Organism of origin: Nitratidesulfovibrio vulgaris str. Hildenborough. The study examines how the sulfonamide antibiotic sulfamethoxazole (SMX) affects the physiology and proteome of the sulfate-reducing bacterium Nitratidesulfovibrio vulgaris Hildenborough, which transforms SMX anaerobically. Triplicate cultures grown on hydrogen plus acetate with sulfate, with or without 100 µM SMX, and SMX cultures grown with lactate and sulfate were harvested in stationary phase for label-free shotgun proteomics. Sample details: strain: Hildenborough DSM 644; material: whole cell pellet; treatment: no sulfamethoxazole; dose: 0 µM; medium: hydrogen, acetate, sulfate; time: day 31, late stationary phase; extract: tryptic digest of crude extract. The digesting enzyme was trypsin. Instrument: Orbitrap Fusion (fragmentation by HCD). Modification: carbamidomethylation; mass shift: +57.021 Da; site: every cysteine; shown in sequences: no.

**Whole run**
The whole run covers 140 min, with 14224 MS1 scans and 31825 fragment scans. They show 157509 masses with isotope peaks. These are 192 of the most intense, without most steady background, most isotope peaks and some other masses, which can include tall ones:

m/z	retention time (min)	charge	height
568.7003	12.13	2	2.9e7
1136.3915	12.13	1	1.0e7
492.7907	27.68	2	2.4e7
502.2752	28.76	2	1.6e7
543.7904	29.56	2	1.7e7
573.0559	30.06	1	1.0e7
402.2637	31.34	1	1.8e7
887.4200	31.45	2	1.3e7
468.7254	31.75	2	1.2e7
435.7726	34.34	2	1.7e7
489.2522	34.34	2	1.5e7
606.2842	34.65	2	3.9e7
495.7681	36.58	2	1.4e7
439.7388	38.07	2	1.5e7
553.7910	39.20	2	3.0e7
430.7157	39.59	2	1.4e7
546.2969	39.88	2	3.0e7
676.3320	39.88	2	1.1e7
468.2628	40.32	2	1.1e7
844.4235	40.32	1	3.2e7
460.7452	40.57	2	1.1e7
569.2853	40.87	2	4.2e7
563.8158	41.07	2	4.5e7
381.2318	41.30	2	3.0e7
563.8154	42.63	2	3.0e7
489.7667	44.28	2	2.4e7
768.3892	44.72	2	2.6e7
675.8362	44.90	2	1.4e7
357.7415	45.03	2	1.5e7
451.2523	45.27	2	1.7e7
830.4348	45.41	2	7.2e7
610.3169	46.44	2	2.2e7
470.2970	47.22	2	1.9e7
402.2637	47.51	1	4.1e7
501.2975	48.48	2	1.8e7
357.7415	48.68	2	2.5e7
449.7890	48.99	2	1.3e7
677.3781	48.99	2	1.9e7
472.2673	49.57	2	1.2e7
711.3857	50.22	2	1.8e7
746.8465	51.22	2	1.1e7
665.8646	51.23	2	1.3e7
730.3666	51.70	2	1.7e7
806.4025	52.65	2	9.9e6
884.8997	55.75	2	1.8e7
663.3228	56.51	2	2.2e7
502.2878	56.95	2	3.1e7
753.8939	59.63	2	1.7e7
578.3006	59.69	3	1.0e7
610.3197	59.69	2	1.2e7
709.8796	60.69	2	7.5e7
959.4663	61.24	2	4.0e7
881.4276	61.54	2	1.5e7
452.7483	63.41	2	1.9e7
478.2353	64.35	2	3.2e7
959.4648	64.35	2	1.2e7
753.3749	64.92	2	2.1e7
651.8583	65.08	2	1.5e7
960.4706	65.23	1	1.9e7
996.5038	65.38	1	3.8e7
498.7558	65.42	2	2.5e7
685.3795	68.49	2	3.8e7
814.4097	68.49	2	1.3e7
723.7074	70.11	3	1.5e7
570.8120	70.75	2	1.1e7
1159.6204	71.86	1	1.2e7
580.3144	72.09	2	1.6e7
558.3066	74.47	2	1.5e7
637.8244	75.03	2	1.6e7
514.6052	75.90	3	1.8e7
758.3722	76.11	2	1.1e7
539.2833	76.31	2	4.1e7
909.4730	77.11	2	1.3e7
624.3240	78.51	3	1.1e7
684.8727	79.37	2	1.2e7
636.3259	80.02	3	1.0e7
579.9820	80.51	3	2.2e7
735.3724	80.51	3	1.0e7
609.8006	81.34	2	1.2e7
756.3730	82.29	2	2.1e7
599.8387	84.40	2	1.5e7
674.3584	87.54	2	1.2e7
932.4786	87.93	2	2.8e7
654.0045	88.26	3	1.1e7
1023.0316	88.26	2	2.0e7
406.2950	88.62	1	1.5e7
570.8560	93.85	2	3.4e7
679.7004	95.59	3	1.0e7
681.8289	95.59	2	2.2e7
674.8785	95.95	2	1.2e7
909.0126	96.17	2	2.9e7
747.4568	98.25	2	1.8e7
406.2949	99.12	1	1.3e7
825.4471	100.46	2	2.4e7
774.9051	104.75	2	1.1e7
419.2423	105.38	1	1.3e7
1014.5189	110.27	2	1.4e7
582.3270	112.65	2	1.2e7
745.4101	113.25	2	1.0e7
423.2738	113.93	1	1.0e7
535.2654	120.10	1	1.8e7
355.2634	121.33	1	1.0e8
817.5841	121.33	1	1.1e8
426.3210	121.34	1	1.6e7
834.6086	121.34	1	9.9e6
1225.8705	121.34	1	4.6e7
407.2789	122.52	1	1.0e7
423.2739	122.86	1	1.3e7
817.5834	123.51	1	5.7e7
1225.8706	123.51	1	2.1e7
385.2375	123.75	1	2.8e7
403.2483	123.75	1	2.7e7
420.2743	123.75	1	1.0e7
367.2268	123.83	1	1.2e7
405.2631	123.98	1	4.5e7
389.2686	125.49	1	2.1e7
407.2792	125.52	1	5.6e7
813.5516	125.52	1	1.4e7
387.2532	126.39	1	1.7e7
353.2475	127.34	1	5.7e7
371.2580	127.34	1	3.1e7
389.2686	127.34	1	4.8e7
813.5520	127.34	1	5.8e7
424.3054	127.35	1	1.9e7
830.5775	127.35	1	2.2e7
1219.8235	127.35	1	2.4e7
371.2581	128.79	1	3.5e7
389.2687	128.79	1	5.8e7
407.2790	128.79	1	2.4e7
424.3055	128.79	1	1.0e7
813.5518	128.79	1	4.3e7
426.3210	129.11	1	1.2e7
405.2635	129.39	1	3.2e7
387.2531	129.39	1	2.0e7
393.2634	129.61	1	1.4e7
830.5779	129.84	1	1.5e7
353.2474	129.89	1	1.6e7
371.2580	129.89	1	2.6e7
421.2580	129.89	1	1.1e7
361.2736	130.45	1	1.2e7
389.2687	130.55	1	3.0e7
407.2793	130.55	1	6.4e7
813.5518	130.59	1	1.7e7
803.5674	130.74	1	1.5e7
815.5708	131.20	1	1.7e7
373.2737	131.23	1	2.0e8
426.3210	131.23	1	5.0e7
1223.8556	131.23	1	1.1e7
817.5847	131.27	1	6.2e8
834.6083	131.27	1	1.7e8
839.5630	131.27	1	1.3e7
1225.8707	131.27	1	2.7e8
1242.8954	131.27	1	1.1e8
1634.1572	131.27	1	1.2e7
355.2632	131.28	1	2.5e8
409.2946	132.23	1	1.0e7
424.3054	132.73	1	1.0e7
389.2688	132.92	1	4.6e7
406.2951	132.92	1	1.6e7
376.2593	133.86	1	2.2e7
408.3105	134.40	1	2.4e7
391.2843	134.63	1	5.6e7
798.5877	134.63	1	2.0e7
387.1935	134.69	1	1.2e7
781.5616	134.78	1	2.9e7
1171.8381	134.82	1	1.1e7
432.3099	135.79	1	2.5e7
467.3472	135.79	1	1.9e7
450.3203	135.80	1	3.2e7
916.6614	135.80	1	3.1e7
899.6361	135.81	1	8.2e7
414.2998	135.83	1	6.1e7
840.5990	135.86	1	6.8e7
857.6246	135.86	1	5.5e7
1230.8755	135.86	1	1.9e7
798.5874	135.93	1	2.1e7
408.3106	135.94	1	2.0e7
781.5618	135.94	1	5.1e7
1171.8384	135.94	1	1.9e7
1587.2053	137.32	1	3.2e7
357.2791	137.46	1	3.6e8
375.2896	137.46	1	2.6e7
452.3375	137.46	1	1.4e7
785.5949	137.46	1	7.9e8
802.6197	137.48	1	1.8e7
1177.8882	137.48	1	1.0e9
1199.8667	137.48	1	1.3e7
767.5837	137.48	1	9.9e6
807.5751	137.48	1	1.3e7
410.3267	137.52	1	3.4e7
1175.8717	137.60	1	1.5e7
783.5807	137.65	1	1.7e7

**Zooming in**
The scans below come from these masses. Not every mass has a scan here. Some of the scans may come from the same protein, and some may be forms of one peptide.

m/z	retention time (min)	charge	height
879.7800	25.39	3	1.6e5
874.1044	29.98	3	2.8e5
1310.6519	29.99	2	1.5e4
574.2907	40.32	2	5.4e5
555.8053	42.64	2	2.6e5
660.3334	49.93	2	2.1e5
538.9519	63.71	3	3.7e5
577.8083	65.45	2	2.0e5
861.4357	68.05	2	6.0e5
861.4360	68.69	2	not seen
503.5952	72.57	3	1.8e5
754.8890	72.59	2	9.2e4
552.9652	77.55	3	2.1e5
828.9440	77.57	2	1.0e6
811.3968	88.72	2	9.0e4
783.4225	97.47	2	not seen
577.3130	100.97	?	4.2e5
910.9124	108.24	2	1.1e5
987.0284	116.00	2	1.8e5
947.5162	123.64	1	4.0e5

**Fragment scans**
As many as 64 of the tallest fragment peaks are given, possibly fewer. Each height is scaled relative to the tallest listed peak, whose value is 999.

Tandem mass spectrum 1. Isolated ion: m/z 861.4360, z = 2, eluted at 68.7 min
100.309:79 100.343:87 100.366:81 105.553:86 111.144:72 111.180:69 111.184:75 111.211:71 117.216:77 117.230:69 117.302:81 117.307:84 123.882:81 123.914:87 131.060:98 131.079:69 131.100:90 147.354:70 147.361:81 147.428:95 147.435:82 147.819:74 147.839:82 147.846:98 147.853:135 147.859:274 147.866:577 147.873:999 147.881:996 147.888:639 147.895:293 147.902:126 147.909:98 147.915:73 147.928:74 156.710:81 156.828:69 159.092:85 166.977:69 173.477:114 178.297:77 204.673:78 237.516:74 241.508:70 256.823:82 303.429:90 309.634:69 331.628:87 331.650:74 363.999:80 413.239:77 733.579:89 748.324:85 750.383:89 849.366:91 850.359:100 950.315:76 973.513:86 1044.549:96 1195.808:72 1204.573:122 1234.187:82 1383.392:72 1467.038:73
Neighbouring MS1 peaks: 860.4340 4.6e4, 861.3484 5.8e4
Assigned peaks: {"y11": 1204.573, "y10": 1044.549, "y9": 973.513}
Leading candidate: GVTFICANTDVQALGR, 60%
Source protein: Cell division protein FtsZ (ftsZ, Q728V3), if the peptide is right

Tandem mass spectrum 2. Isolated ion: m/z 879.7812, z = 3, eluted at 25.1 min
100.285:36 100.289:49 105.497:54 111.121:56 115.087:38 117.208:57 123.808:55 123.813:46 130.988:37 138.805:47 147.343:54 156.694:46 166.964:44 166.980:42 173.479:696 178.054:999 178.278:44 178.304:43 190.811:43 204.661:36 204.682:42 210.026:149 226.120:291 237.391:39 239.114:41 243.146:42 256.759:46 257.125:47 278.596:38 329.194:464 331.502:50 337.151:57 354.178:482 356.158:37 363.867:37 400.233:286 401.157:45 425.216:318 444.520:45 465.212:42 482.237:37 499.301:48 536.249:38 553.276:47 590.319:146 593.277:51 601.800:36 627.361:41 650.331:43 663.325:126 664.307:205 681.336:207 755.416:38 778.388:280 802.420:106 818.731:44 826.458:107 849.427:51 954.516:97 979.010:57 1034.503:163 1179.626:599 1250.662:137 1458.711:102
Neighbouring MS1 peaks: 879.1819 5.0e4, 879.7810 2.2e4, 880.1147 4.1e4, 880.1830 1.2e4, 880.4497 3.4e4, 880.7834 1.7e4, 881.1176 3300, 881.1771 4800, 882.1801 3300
Assigned peaks: {"y11": 1179.626, "b3": 354.178, "y3": 329.194, "int(PQQA)": 425.216, "int(QP)": 226.120, "y4": 400.233, "b7": 778.388, "b6": 681.336, "b6-NH3": 664.307, "b9": 1034.503, "y11++": 590.319, "y12": 1250.662, "b6-H2O": 663.325, "y8": 826.458, "y15++": 802.420, "b13": 1458.711, "y9": 954.516, "b3-NH3": 337.151, "y18++": 979.010, "b5-NH3": 593.277, "y5": 499.301, "int(PQQAQ)": 553.276, "b2": 257.125, "int(PQQAPQ)": 650.331, "b4-NH3": 465.212, "y6": 627.361, "b2-H2O": 239.114, "y7": 755.416, "b4": 482.237}
Leading candidate: QQPQQAPQQPQQAPQQAQQVAPGR, 98%
Source protein: Cell division protein FtsZ (ftsZ, Q728V3)

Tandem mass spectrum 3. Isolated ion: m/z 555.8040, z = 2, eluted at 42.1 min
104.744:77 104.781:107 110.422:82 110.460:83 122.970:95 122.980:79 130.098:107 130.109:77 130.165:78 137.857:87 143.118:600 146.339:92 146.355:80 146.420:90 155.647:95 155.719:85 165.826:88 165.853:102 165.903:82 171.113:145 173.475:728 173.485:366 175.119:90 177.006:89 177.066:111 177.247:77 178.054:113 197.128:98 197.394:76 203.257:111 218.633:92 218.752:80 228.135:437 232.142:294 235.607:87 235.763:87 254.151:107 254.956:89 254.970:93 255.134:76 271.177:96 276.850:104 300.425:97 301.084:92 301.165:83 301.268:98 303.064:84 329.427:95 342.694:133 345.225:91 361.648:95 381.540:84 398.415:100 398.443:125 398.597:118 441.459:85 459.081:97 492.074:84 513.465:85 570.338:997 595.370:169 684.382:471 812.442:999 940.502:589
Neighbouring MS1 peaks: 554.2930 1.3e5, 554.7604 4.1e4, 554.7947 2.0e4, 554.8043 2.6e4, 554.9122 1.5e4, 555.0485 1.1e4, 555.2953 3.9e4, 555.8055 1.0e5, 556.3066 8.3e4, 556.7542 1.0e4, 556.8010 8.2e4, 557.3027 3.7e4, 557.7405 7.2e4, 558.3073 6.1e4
Assigned peaks: {"y8": 812.442, "y5": 570.338, "a2": 143.118, "y10": 940.502, "y6": 684.382, "b3": 228.135, "y2": 232.142, "b2": 171.113, "y6++": 342.694, "y3": 345.225, "y1": 175.119}
Leading candidate: GLGAGANPQIGR, 99%
Source protein: Cell division protein FtsZ (ftsZ, Q728V3)

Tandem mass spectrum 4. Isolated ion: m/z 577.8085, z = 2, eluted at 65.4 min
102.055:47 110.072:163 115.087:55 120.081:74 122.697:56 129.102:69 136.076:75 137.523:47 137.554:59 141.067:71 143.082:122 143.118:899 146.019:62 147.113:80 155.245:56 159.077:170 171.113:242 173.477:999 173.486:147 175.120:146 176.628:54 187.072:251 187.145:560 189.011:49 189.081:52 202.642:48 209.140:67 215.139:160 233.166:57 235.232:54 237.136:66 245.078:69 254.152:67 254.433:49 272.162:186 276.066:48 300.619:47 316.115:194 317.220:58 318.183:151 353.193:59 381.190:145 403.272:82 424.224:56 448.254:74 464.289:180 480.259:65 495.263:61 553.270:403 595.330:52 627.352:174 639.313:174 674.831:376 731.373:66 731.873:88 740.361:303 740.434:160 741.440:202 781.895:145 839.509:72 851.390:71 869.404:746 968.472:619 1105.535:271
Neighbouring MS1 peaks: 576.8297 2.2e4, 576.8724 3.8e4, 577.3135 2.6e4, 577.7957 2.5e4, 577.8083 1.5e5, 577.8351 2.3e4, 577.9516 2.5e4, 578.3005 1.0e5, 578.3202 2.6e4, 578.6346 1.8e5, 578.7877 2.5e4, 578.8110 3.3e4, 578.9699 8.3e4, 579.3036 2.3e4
Assigned peaks: {"b2": 187.072, "b3": 316.115, "y4": 464.289, "y5": 627.352, "a2": 159.077, "y6": 740.434, "y1": 147.113, "Imm-Y": 136.076, "Imm-F": 120.081, "y7": 839.509, "y1-H2O": 129.102, "y3": 317.220, "Imm-E": 102.055}
Leading candidate: ADEVLYFAVK, 90%
Source protein: Cell division protein FtsZ (ftsZ, Q728V3)
Likely interfering peptide: GITIATAHVEYETATR/3 at m/z 578.30, with b2 171.113, y1 175.120, b3 272.162, y4 448.254, y6 740.361, y7 869.404, y8 968.472, y9 1105.535

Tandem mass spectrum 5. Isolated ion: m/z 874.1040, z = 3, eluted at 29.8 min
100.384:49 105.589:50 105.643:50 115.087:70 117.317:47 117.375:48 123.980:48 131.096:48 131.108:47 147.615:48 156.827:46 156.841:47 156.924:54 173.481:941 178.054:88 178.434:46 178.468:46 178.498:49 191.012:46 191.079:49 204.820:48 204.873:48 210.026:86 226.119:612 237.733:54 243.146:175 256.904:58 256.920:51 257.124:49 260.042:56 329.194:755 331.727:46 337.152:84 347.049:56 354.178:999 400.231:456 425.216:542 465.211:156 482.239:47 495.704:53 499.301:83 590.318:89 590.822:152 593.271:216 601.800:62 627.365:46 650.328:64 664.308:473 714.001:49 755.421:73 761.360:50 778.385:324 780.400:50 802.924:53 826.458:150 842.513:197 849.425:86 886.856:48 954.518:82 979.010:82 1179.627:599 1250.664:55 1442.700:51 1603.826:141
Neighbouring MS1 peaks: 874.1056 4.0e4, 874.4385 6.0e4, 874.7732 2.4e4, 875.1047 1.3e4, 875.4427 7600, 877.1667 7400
Against scan 2, this peptide measures about 17.03 Da lighter. The peaks in common include scan 2's y6, y7, y8, y9, y11, y11++, y12 and y18++. Shifted by that mass: scan 2's b3 to 337.152, b4 to 465.211, b6 to 664.308, b7 to 761.360.
Assigned peaks: {"int(QPQ)": 354.178, "y3": 329.194, "int(APG)": 226.119, "y11": 1179.627, "int(PQQA)": 425.216, "b6": 664.308, "y4": 400.231, "b5": 593.271, "b4": 465.211, "y8": 826.458, "y15": 1603.826, "y11++": 590.318, "b3": 337.152, "y5": 499.301, "y9": 954.518, "y18++": 979.010, "y7": 755.421, "int(PQQAPQ)": 650.328, "y12": 1250.664, "b7": 761.360, "int(QPQQ)": 482.239, "y6": 627.365}
Leading candidate: [Gln->pyro-Glu]-QQPQQAPQQPQQAPQQAQQVAPGR, 99%
Source protein: Cell division protein FtsZ (ftsZ, Q728V3)

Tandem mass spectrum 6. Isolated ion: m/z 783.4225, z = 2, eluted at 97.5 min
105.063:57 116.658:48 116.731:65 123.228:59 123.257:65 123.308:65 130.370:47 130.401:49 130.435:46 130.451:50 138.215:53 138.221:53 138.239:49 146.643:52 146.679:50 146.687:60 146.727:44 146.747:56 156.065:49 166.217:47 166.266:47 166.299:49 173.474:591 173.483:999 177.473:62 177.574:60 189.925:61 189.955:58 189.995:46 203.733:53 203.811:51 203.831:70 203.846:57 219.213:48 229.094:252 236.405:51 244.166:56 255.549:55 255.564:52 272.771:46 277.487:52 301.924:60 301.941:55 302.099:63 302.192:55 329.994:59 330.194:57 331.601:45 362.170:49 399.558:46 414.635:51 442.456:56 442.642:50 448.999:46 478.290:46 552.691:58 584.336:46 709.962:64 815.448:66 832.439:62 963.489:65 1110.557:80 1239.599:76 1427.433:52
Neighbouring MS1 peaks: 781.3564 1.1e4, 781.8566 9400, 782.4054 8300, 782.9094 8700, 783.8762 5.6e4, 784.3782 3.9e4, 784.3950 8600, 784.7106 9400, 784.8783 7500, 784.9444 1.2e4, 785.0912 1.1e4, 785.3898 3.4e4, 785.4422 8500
Assigned peaks: none made
Leading candidate: unidentified

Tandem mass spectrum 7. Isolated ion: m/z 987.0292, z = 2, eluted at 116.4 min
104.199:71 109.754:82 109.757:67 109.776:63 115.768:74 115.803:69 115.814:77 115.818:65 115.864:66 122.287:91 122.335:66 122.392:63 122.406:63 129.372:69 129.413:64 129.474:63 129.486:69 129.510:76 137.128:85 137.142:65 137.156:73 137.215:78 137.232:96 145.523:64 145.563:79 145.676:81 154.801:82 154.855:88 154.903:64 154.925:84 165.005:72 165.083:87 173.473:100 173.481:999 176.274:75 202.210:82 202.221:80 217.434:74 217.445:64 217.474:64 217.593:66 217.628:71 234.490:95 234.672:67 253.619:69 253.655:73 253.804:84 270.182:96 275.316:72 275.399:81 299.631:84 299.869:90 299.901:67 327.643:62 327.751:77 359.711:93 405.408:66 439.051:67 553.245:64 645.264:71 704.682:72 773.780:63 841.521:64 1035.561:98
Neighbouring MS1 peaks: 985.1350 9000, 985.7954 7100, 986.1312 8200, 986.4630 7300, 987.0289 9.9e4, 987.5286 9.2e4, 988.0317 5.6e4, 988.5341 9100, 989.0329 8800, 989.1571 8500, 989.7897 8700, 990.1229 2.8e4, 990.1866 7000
Assigned peaks: {"y9": 1035.561, "b3": 270.182}
Leading candidate: VIGVGGGGGNAVQNMITSTLK, 60%
Source protein: Cell division protein FtsZ (ftsZ, Q728V3), if the peptide is right

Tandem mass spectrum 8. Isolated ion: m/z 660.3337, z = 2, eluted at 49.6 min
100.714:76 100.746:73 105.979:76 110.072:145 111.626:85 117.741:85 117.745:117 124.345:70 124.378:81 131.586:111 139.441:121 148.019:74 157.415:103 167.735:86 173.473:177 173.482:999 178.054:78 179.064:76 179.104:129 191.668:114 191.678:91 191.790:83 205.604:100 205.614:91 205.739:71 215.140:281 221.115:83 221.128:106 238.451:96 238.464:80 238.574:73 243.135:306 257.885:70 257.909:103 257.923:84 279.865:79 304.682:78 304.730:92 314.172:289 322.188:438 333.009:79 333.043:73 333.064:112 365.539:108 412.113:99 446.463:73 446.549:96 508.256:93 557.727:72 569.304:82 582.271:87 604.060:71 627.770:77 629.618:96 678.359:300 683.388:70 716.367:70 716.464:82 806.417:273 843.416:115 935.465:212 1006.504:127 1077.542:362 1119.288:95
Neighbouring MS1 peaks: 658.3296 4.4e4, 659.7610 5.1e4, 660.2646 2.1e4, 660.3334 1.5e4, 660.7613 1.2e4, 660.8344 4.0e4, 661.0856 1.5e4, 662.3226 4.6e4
Assigned peaks: {"y2": 322.188, "y10": 1077.542, "b2": 243.135, "y6": 678.359, "b3": 314.172, "a2": 215.140, "y7": 806.417, "y8": 935.465, "y9": 1006.504, "y4": 508.256}
Leading candidate: LEAAEQGIADFR, 99%
Source protein: Cell division protein FtsZ (ftsZ, Q728V3)

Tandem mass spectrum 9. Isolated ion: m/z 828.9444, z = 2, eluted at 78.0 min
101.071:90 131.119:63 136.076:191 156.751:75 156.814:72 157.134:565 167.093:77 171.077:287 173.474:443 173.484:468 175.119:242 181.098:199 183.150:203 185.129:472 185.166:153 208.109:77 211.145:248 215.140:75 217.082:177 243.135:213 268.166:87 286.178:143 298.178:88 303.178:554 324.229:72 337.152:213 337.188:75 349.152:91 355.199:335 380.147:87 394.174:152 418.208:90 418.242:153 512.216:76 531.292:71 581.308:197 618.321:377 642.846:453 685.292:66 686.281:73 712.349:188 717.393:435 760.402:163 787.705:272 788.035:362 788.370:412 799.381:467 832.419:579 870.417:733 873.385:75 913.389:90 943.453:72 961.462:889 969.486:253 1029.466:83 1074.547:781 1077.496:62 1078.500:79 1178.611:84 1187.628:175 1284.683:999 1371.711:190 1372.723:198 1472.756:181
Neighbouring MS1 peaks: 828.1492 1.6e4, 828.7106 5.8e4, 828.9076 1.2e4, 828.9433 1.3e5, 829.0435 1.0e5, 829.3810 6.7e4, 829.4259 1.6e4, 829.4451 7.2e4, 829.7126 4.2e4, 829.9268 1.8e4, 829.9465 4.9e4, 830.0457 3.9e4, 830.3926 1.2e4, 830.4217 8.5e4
Assigned peaks: {"y12": 1284.683, "y9": 961.462, "y10": 1074.547, "y8": 832.419, "a2": 157.134, "y3": 303.178, "b2": 185.129, "y12++": 642.846, "y7": 717.393, "y6": 618.321, "b4-H2O": 355.199, "int(PL)": 211.145, "y1": 175.119, "int(LE)": 243.135, "int(PL-CO)": 183.150, "y13 isotope": 1372.723, "y13": 1371.711, "y14": 1472.756, "y11": 1187.628, "b3": 286.178, "y4": 418.208, "int(SPL)": 298.178, "b3-H2O": 268.166, "int(IT)": 215.140, "int(PLL)": 324.229, "y9-H2O": 943.453, "y5": 531.292}
Leading candidate: AITSPLLEDVSIDGAR, 99%
Source protein: Cell division protein FtsZ (ftsZ, Q728V3)

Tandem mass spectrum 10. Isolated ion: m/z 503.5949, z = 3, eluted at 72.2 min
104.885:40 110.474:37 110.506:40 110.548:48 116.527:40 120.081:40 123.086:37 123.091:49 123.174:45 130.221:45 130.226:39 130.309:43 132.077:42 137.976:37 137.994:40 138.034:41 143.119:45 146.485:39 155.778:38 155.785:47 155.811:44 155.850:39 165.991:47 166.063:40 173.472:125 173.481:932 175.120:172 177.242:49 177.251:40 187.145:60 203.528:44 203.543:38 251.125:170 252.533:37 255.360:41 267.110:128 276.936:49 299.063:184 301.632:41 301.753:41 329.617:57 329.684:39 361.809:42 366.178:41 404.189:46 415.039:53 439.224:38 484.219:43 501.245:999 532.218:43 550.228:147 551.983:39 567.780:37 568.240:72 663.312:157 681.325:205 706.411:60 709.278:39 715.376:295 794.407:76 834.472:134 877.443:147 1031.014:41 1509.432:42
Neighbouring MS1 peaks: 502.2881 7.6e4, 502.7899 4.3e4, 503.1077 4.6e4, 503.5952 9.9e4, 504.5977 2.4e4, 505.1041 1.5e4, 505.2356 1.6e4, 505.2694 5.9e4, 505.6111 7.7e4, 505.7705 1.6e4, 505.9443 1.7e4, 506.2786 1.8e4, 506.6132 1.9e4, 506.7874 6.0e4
Assigned peaks: {"y4": 501.245, "y6": 715.376, "b6": 681.325, "y1": 175.120, "y4++": 251.125, "b6-H2O": 663.312, "b8-H2O": 877.443, "b5-H2O": 550.228, "b2": 267.110, "b7": 794.407, "b5": 568.240, "y3": 404.189, "y4-NH3": 484.219, "b3": 366.178, "b8-H2O++": 439.224}
Leading candidate: EHVDSLITIPNDR, 99%
Source protein: Cell division protein FtsZ (ftsZ, Q728V3)

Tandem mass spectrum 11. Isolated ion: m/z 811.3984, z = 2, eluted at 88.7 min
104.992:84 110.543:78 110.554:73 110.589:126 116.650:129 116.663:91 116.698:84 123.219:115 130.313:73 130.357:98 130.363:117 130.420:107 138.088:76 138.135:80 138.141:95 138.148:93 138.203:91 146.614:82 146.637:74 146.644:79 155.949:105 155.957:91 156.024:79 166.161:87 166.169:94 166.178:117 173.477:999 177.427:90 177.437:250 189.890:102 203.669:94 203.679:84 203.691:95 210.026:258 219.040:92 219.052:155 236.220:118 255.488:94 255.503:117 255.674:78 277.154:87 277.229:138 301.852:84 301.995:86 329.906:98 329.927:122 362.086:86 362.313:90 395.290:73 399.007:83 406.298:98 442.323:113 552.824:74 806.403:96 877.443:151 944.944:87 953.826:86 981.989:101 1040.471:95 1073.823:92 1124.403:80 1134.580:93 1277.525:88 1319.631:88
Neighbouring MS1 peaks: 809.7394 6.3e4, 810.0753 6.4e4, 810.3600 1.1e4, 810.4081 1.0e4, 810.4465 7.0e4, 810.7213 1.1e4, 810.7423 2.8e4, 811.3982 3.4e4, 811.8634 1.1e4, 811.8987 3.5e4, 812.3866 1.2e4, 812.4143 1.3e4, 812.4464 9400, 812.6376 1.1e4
Assigned peaks: {"y9": 877.443, "y8": 806.403, "y12": 1134.580}
Leading candidate: AVMGESGLAMMGAGIAR, 60%
Source protein: Cell division protein FtsZ (ftsZ, Q728V3), if the peptide is right

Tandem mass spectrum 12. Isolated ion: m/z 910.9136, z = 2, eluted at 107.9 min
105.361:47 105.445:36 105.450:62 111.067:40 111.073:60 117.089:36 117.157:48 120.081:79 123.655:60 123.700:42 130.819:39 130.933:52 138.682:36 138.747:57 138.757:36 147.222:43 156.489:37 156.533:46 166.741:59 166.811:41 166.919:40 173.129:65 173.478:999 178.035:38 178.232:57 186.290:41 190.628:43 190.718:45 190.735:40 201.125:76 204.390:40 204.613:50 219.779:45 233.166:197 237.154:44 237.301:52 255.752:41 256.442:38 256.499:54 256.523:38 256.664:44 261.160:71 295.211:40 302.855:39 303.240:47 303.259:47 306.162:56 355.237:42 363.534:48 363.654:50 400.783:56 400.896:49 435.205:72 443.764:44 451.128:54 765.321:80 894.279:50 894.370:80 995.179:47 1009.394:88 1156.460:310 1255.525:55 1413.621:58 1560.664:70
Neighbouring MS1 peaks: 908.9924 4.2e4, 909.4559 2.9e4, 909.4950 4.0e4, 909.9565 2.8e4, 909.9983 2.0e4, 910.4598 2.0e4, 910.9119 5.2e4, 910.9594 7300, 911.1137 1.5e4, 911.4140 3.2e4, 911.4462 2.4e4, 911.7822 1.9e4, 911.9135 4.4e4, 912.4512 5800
Assigned peaks: {"y10": 1156.460, "a2": 233.166, "y9": 1009.394, "y8": 894.370, "y7": 765.321, "Imm-F": 120.081, "y3": 435.205, "b2": 261.160, "y14": 1560.664, "y13": 1413.621, "y2": 306.162, "y11": 1255.525}
Leading candidate: IFFGTVFDESAGDEMR, 99%
Source protein: Cell division protein FtsZ (ftsZ, Q728V3)

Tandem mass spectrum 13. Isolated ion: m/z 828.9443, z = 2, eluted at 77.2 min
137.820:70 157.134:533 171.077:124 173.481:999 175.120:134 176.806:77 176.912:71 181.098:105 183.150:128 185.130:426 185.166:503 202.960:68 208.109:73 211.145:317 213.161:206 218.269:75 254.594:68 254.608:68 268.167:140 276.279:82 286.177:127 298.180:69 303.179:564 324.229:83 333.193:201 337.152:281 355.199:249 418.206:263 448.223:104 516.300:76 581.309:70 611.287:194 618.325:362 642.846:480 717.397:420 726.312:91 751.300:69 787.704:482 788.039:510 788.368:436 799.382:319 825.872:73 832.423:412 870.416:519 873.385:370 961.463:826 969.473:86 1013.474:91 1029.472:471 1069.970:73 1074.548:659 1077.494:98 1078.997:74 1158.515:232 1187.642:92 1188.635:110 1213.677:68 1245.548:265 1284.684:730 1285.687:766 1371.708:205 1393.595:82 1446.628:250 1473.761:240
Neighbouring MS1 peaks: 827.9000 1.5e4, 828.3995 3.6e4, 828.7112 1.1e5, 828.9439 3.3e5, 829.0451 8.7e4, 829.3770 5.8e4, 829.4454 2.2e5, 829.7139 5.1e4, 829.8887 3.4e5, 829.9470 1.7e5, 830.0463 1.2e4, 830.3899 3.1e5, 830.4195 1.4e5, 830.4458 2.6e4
Same precursor as scan 9. Shared peaks include that scan's y7, y8, y9, y10, y11, y12, y12++ and y13.
Assigned peaks: {"y9": 961.463, "y12 isotope": 1285.687, "y12": 1284.684, "y10": 1074.548, "y3": 303.179, "a2": 157.134, "y12++": 642.846, "b2": 185.130, "y7": 717.397, "y8": 832.423, "y6": 618.325, "int(PL)": 211.145, "y4": 418.206, "b4-H2O": 355.199, "y13": 1371.708, "b3-H2O": 268.167, "y1": 175.120, "int(PL-CO)": 183.150, "b3": 286.177, "y11 isotope": 1188.635, "y11": 1187.642, "int(PLL)": 324.229, "int(SPL)": 298.180}
Leading candidate: AITSPLLEDVSIDGAR, 99%
Source protein: Cell division protein FtsZ (ftsZ, Q728V3)
Likely interfering peptide: VLSNSEGVFDYDWK/2 at m/z 829.89, with b2 213.161, y2 333.193, y3 448.223, y4 611.287, y5 726.312, y6 873.385, y8 1029.472, y9 1158.515, y10 1245.548, y12 1446.628

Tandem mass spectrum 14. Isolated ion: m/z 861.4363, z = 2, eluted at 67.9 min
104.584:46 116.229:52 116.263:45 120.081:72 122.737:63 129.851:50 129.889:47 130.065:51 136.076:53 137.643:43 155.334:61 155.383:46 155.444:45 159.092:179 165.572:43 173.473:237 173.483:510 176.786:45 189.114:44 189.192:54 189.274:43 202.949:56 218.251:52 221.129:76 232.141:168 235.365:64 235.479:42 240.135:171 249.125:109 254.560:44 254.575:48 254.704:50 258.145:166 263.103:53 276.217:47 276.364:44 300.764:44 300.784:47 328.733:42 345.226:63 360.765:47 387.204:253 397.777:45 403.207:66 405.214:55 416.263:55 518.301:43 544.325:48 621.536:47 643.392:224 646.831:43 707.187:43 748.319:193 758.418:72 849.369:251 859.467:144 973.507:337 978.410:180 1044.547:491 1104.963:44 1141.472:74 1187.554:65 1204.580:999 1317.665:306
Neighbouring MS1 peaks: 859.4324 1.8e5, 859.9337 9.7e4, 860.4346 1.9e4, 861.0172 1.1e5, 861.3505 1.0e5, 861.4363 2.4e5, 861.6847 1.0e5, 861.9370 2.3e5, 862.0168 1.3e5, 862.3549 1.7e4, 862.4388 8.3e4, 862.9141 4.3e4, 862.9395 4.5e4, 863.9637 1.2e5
Assigned peaks: {"y11": 1204.580, "y10": 1044.547, "y9": 973.507, "y12": 1317.665, "b4-H2O": 387.204, "y6": 643.392, "b3-H2O": 240.135, "y2": 232.141, "b3": 258.145, "y8": 859.467, "int(TF)": 249.125, "int(TF-CO)": 221.129, "Imm-F": 120.081, "y7": 758.418, "y11-NH3": 1187.554, "y3": 345.226, "y4": 416.263, "b4": 405.214, "y5": 544.325, "b5": 518.301}
Leading candidate: GVTFICANTDVQALGR, 99%
Source protein: Cell division protein FtsZ (ftsZ, Q728V3)

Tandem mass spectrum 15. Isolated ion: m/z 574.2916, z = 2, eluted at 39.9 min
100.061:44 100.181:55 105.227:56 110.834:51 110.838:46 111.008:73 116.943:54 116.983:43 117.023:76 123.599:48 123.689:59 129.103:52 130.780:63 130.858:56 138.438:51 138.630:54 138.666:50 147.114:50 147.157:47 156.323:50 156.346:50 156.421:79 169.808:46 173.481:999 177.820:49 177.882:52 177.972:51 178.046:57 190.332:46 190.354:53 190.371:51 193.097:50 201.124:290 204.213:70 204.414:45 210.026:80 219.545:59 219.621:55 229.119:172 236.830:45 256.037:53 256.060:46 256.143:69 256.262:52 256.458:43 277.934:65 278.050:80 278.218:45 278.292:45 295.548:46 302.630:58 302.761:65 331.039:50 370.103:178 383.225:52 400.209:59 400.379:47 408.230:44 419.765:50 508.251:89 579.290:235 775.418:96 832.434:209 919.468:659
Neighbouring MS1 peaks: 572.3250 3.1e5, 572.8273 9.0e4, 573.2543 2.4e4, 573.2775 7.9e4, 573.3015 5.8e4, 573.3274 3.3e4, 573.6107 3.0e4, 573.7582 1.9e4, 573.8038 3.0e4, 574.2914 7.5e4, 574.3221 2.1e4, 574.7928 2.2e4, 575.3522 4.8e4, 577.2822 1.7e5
Assigned peaks: {"y9": 919.468, "a2": 201.124, "y5": 579.290, "y8": 832.434, "b2": 229.119, "y7": 775.418, "y4": 508.251}
Leading candidate: VESGPVAEFGR, 99%
Source protein: Cell division protein FtsZ (ftsZ, Q728V3)

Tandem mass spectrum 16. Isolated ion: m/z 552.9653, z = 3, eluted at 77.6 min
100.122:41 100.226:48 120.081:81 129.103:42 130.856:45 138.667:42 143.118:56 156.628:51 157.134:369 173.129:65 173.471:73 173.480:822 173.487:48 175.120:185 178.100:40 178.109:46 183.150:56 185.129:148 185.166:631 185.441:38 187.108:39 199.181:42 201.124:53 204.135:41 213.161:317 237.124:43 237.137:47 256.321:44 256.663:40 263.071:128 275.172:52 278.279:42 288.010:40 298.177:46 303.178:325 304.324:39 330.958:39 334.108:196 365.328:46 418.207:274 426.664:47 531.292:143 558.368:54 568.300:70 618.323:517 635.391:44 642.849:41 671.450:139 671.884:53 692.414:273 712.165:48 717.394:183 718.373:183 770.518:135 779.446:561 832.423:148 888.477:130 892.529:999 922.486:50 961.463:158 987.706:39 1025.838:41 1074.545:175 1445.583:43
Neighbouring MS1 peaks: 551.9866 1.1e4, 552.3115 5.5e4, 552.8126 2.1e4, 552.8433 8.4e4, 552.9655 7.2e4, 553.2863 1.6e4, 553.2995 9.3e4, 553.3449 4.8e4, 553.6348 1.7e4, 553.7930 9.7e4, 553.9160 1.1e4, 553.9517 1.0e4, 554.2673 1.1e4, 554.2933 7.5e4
Same neutral mass as scan 13, in a different charge state and at about the same time. Shared peaks include scan 13's y3, y4, y6, y7, y8, y9, y10 and y12++.
Assigned peaks: {"y6": 618.323, "a2": 157.134, "y3": 303.178, "y4": 418.207, "y1": 175.120, "y7": 717.394, "y10": 1074.545, "y9": 961.463, "b2": 185.129, "y8": 832.423, "y5": 531.292, "int(PLLED)": 568.300, "b9-H2O": 922.486, "int(SPL)": 298.177, "y12++": 642.849}
Leading candidate: AITSPLLEDVSIDGAR, 99%
Source protein: Cell division protein FtsZ (ftsZ, Q728V3)
Likely interfering peptide: M[Oxidation]DAVLGLIAGK/2 at m/z 552.31, with y2 204.135, b2 263.071, y3 275.172, b3 334.108, y7 671.450, y8 770.518

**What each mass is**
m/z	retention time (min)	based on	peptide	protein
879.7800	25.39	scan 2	QQPQQAPQQPQQAPQQAQQVAPGR	ftsZ
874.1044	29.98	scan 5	[Gln->pyro-Glu]-QQPQQAPQQPQQAPQQAQQVAPGR	ftsZ
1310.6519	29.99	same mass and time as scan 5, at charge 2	[Gln->pyro-Glu]-QQPQQAPQQPQQAPQQAQQVAPGR	ftsZ
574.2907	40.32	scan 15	VESGPVAEFGR	ftsZ
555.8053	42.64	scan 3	GLGAGANPQIGR	ftsZ
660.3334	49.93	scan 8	LEAAEQGIADFR	ftsZ
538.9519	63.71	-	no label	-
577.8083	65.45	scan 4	ADEVLYFAVK	ftsZ
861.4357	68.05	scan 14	GVTFICANTDVQALGR	ftsZ
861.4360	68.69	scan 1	GVTFICANTDVQALGR (uncertain)	ftsZ, if the peptide is right
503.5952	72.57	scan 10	EHVDSLITIPNDR	ftsZ
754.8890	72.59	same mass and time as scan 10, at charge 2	EHVDSLITIPNDR	ftsZ
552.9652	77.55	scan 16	AITSPLLEDVSIDGAR	ftsZ
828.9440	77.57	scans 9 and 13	AITSPLLEDVSIDGAR	ftsZ
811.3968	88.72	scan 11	AVMGESGLAMMGAGIAR (uncertain)	ftsZ, if the peptide is right
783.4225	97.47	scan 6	no label	-
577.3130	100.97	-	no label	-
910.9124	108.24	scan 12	IFFGTVFDESAGDEMR	ftsZ
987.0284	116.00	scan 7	VIGVGGGGGNAVQNMITSTLK (uncertain)	ftsZ, if the peptide is right
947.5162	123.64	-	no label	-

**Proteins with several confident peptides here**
- Scans 2, 3, 4, 5, 8, 9, 10, 12, 13, 14, 15 and 16: 9 peptides of Cell division protein FtsZ (ftsZ, Q728V3). These scans cover residues 37-52, 68-79, 144-168, 186-195, 244-259, 293-308 and 357-391 of its 449 residues. Scans 1, 7 and 11 may belong here too.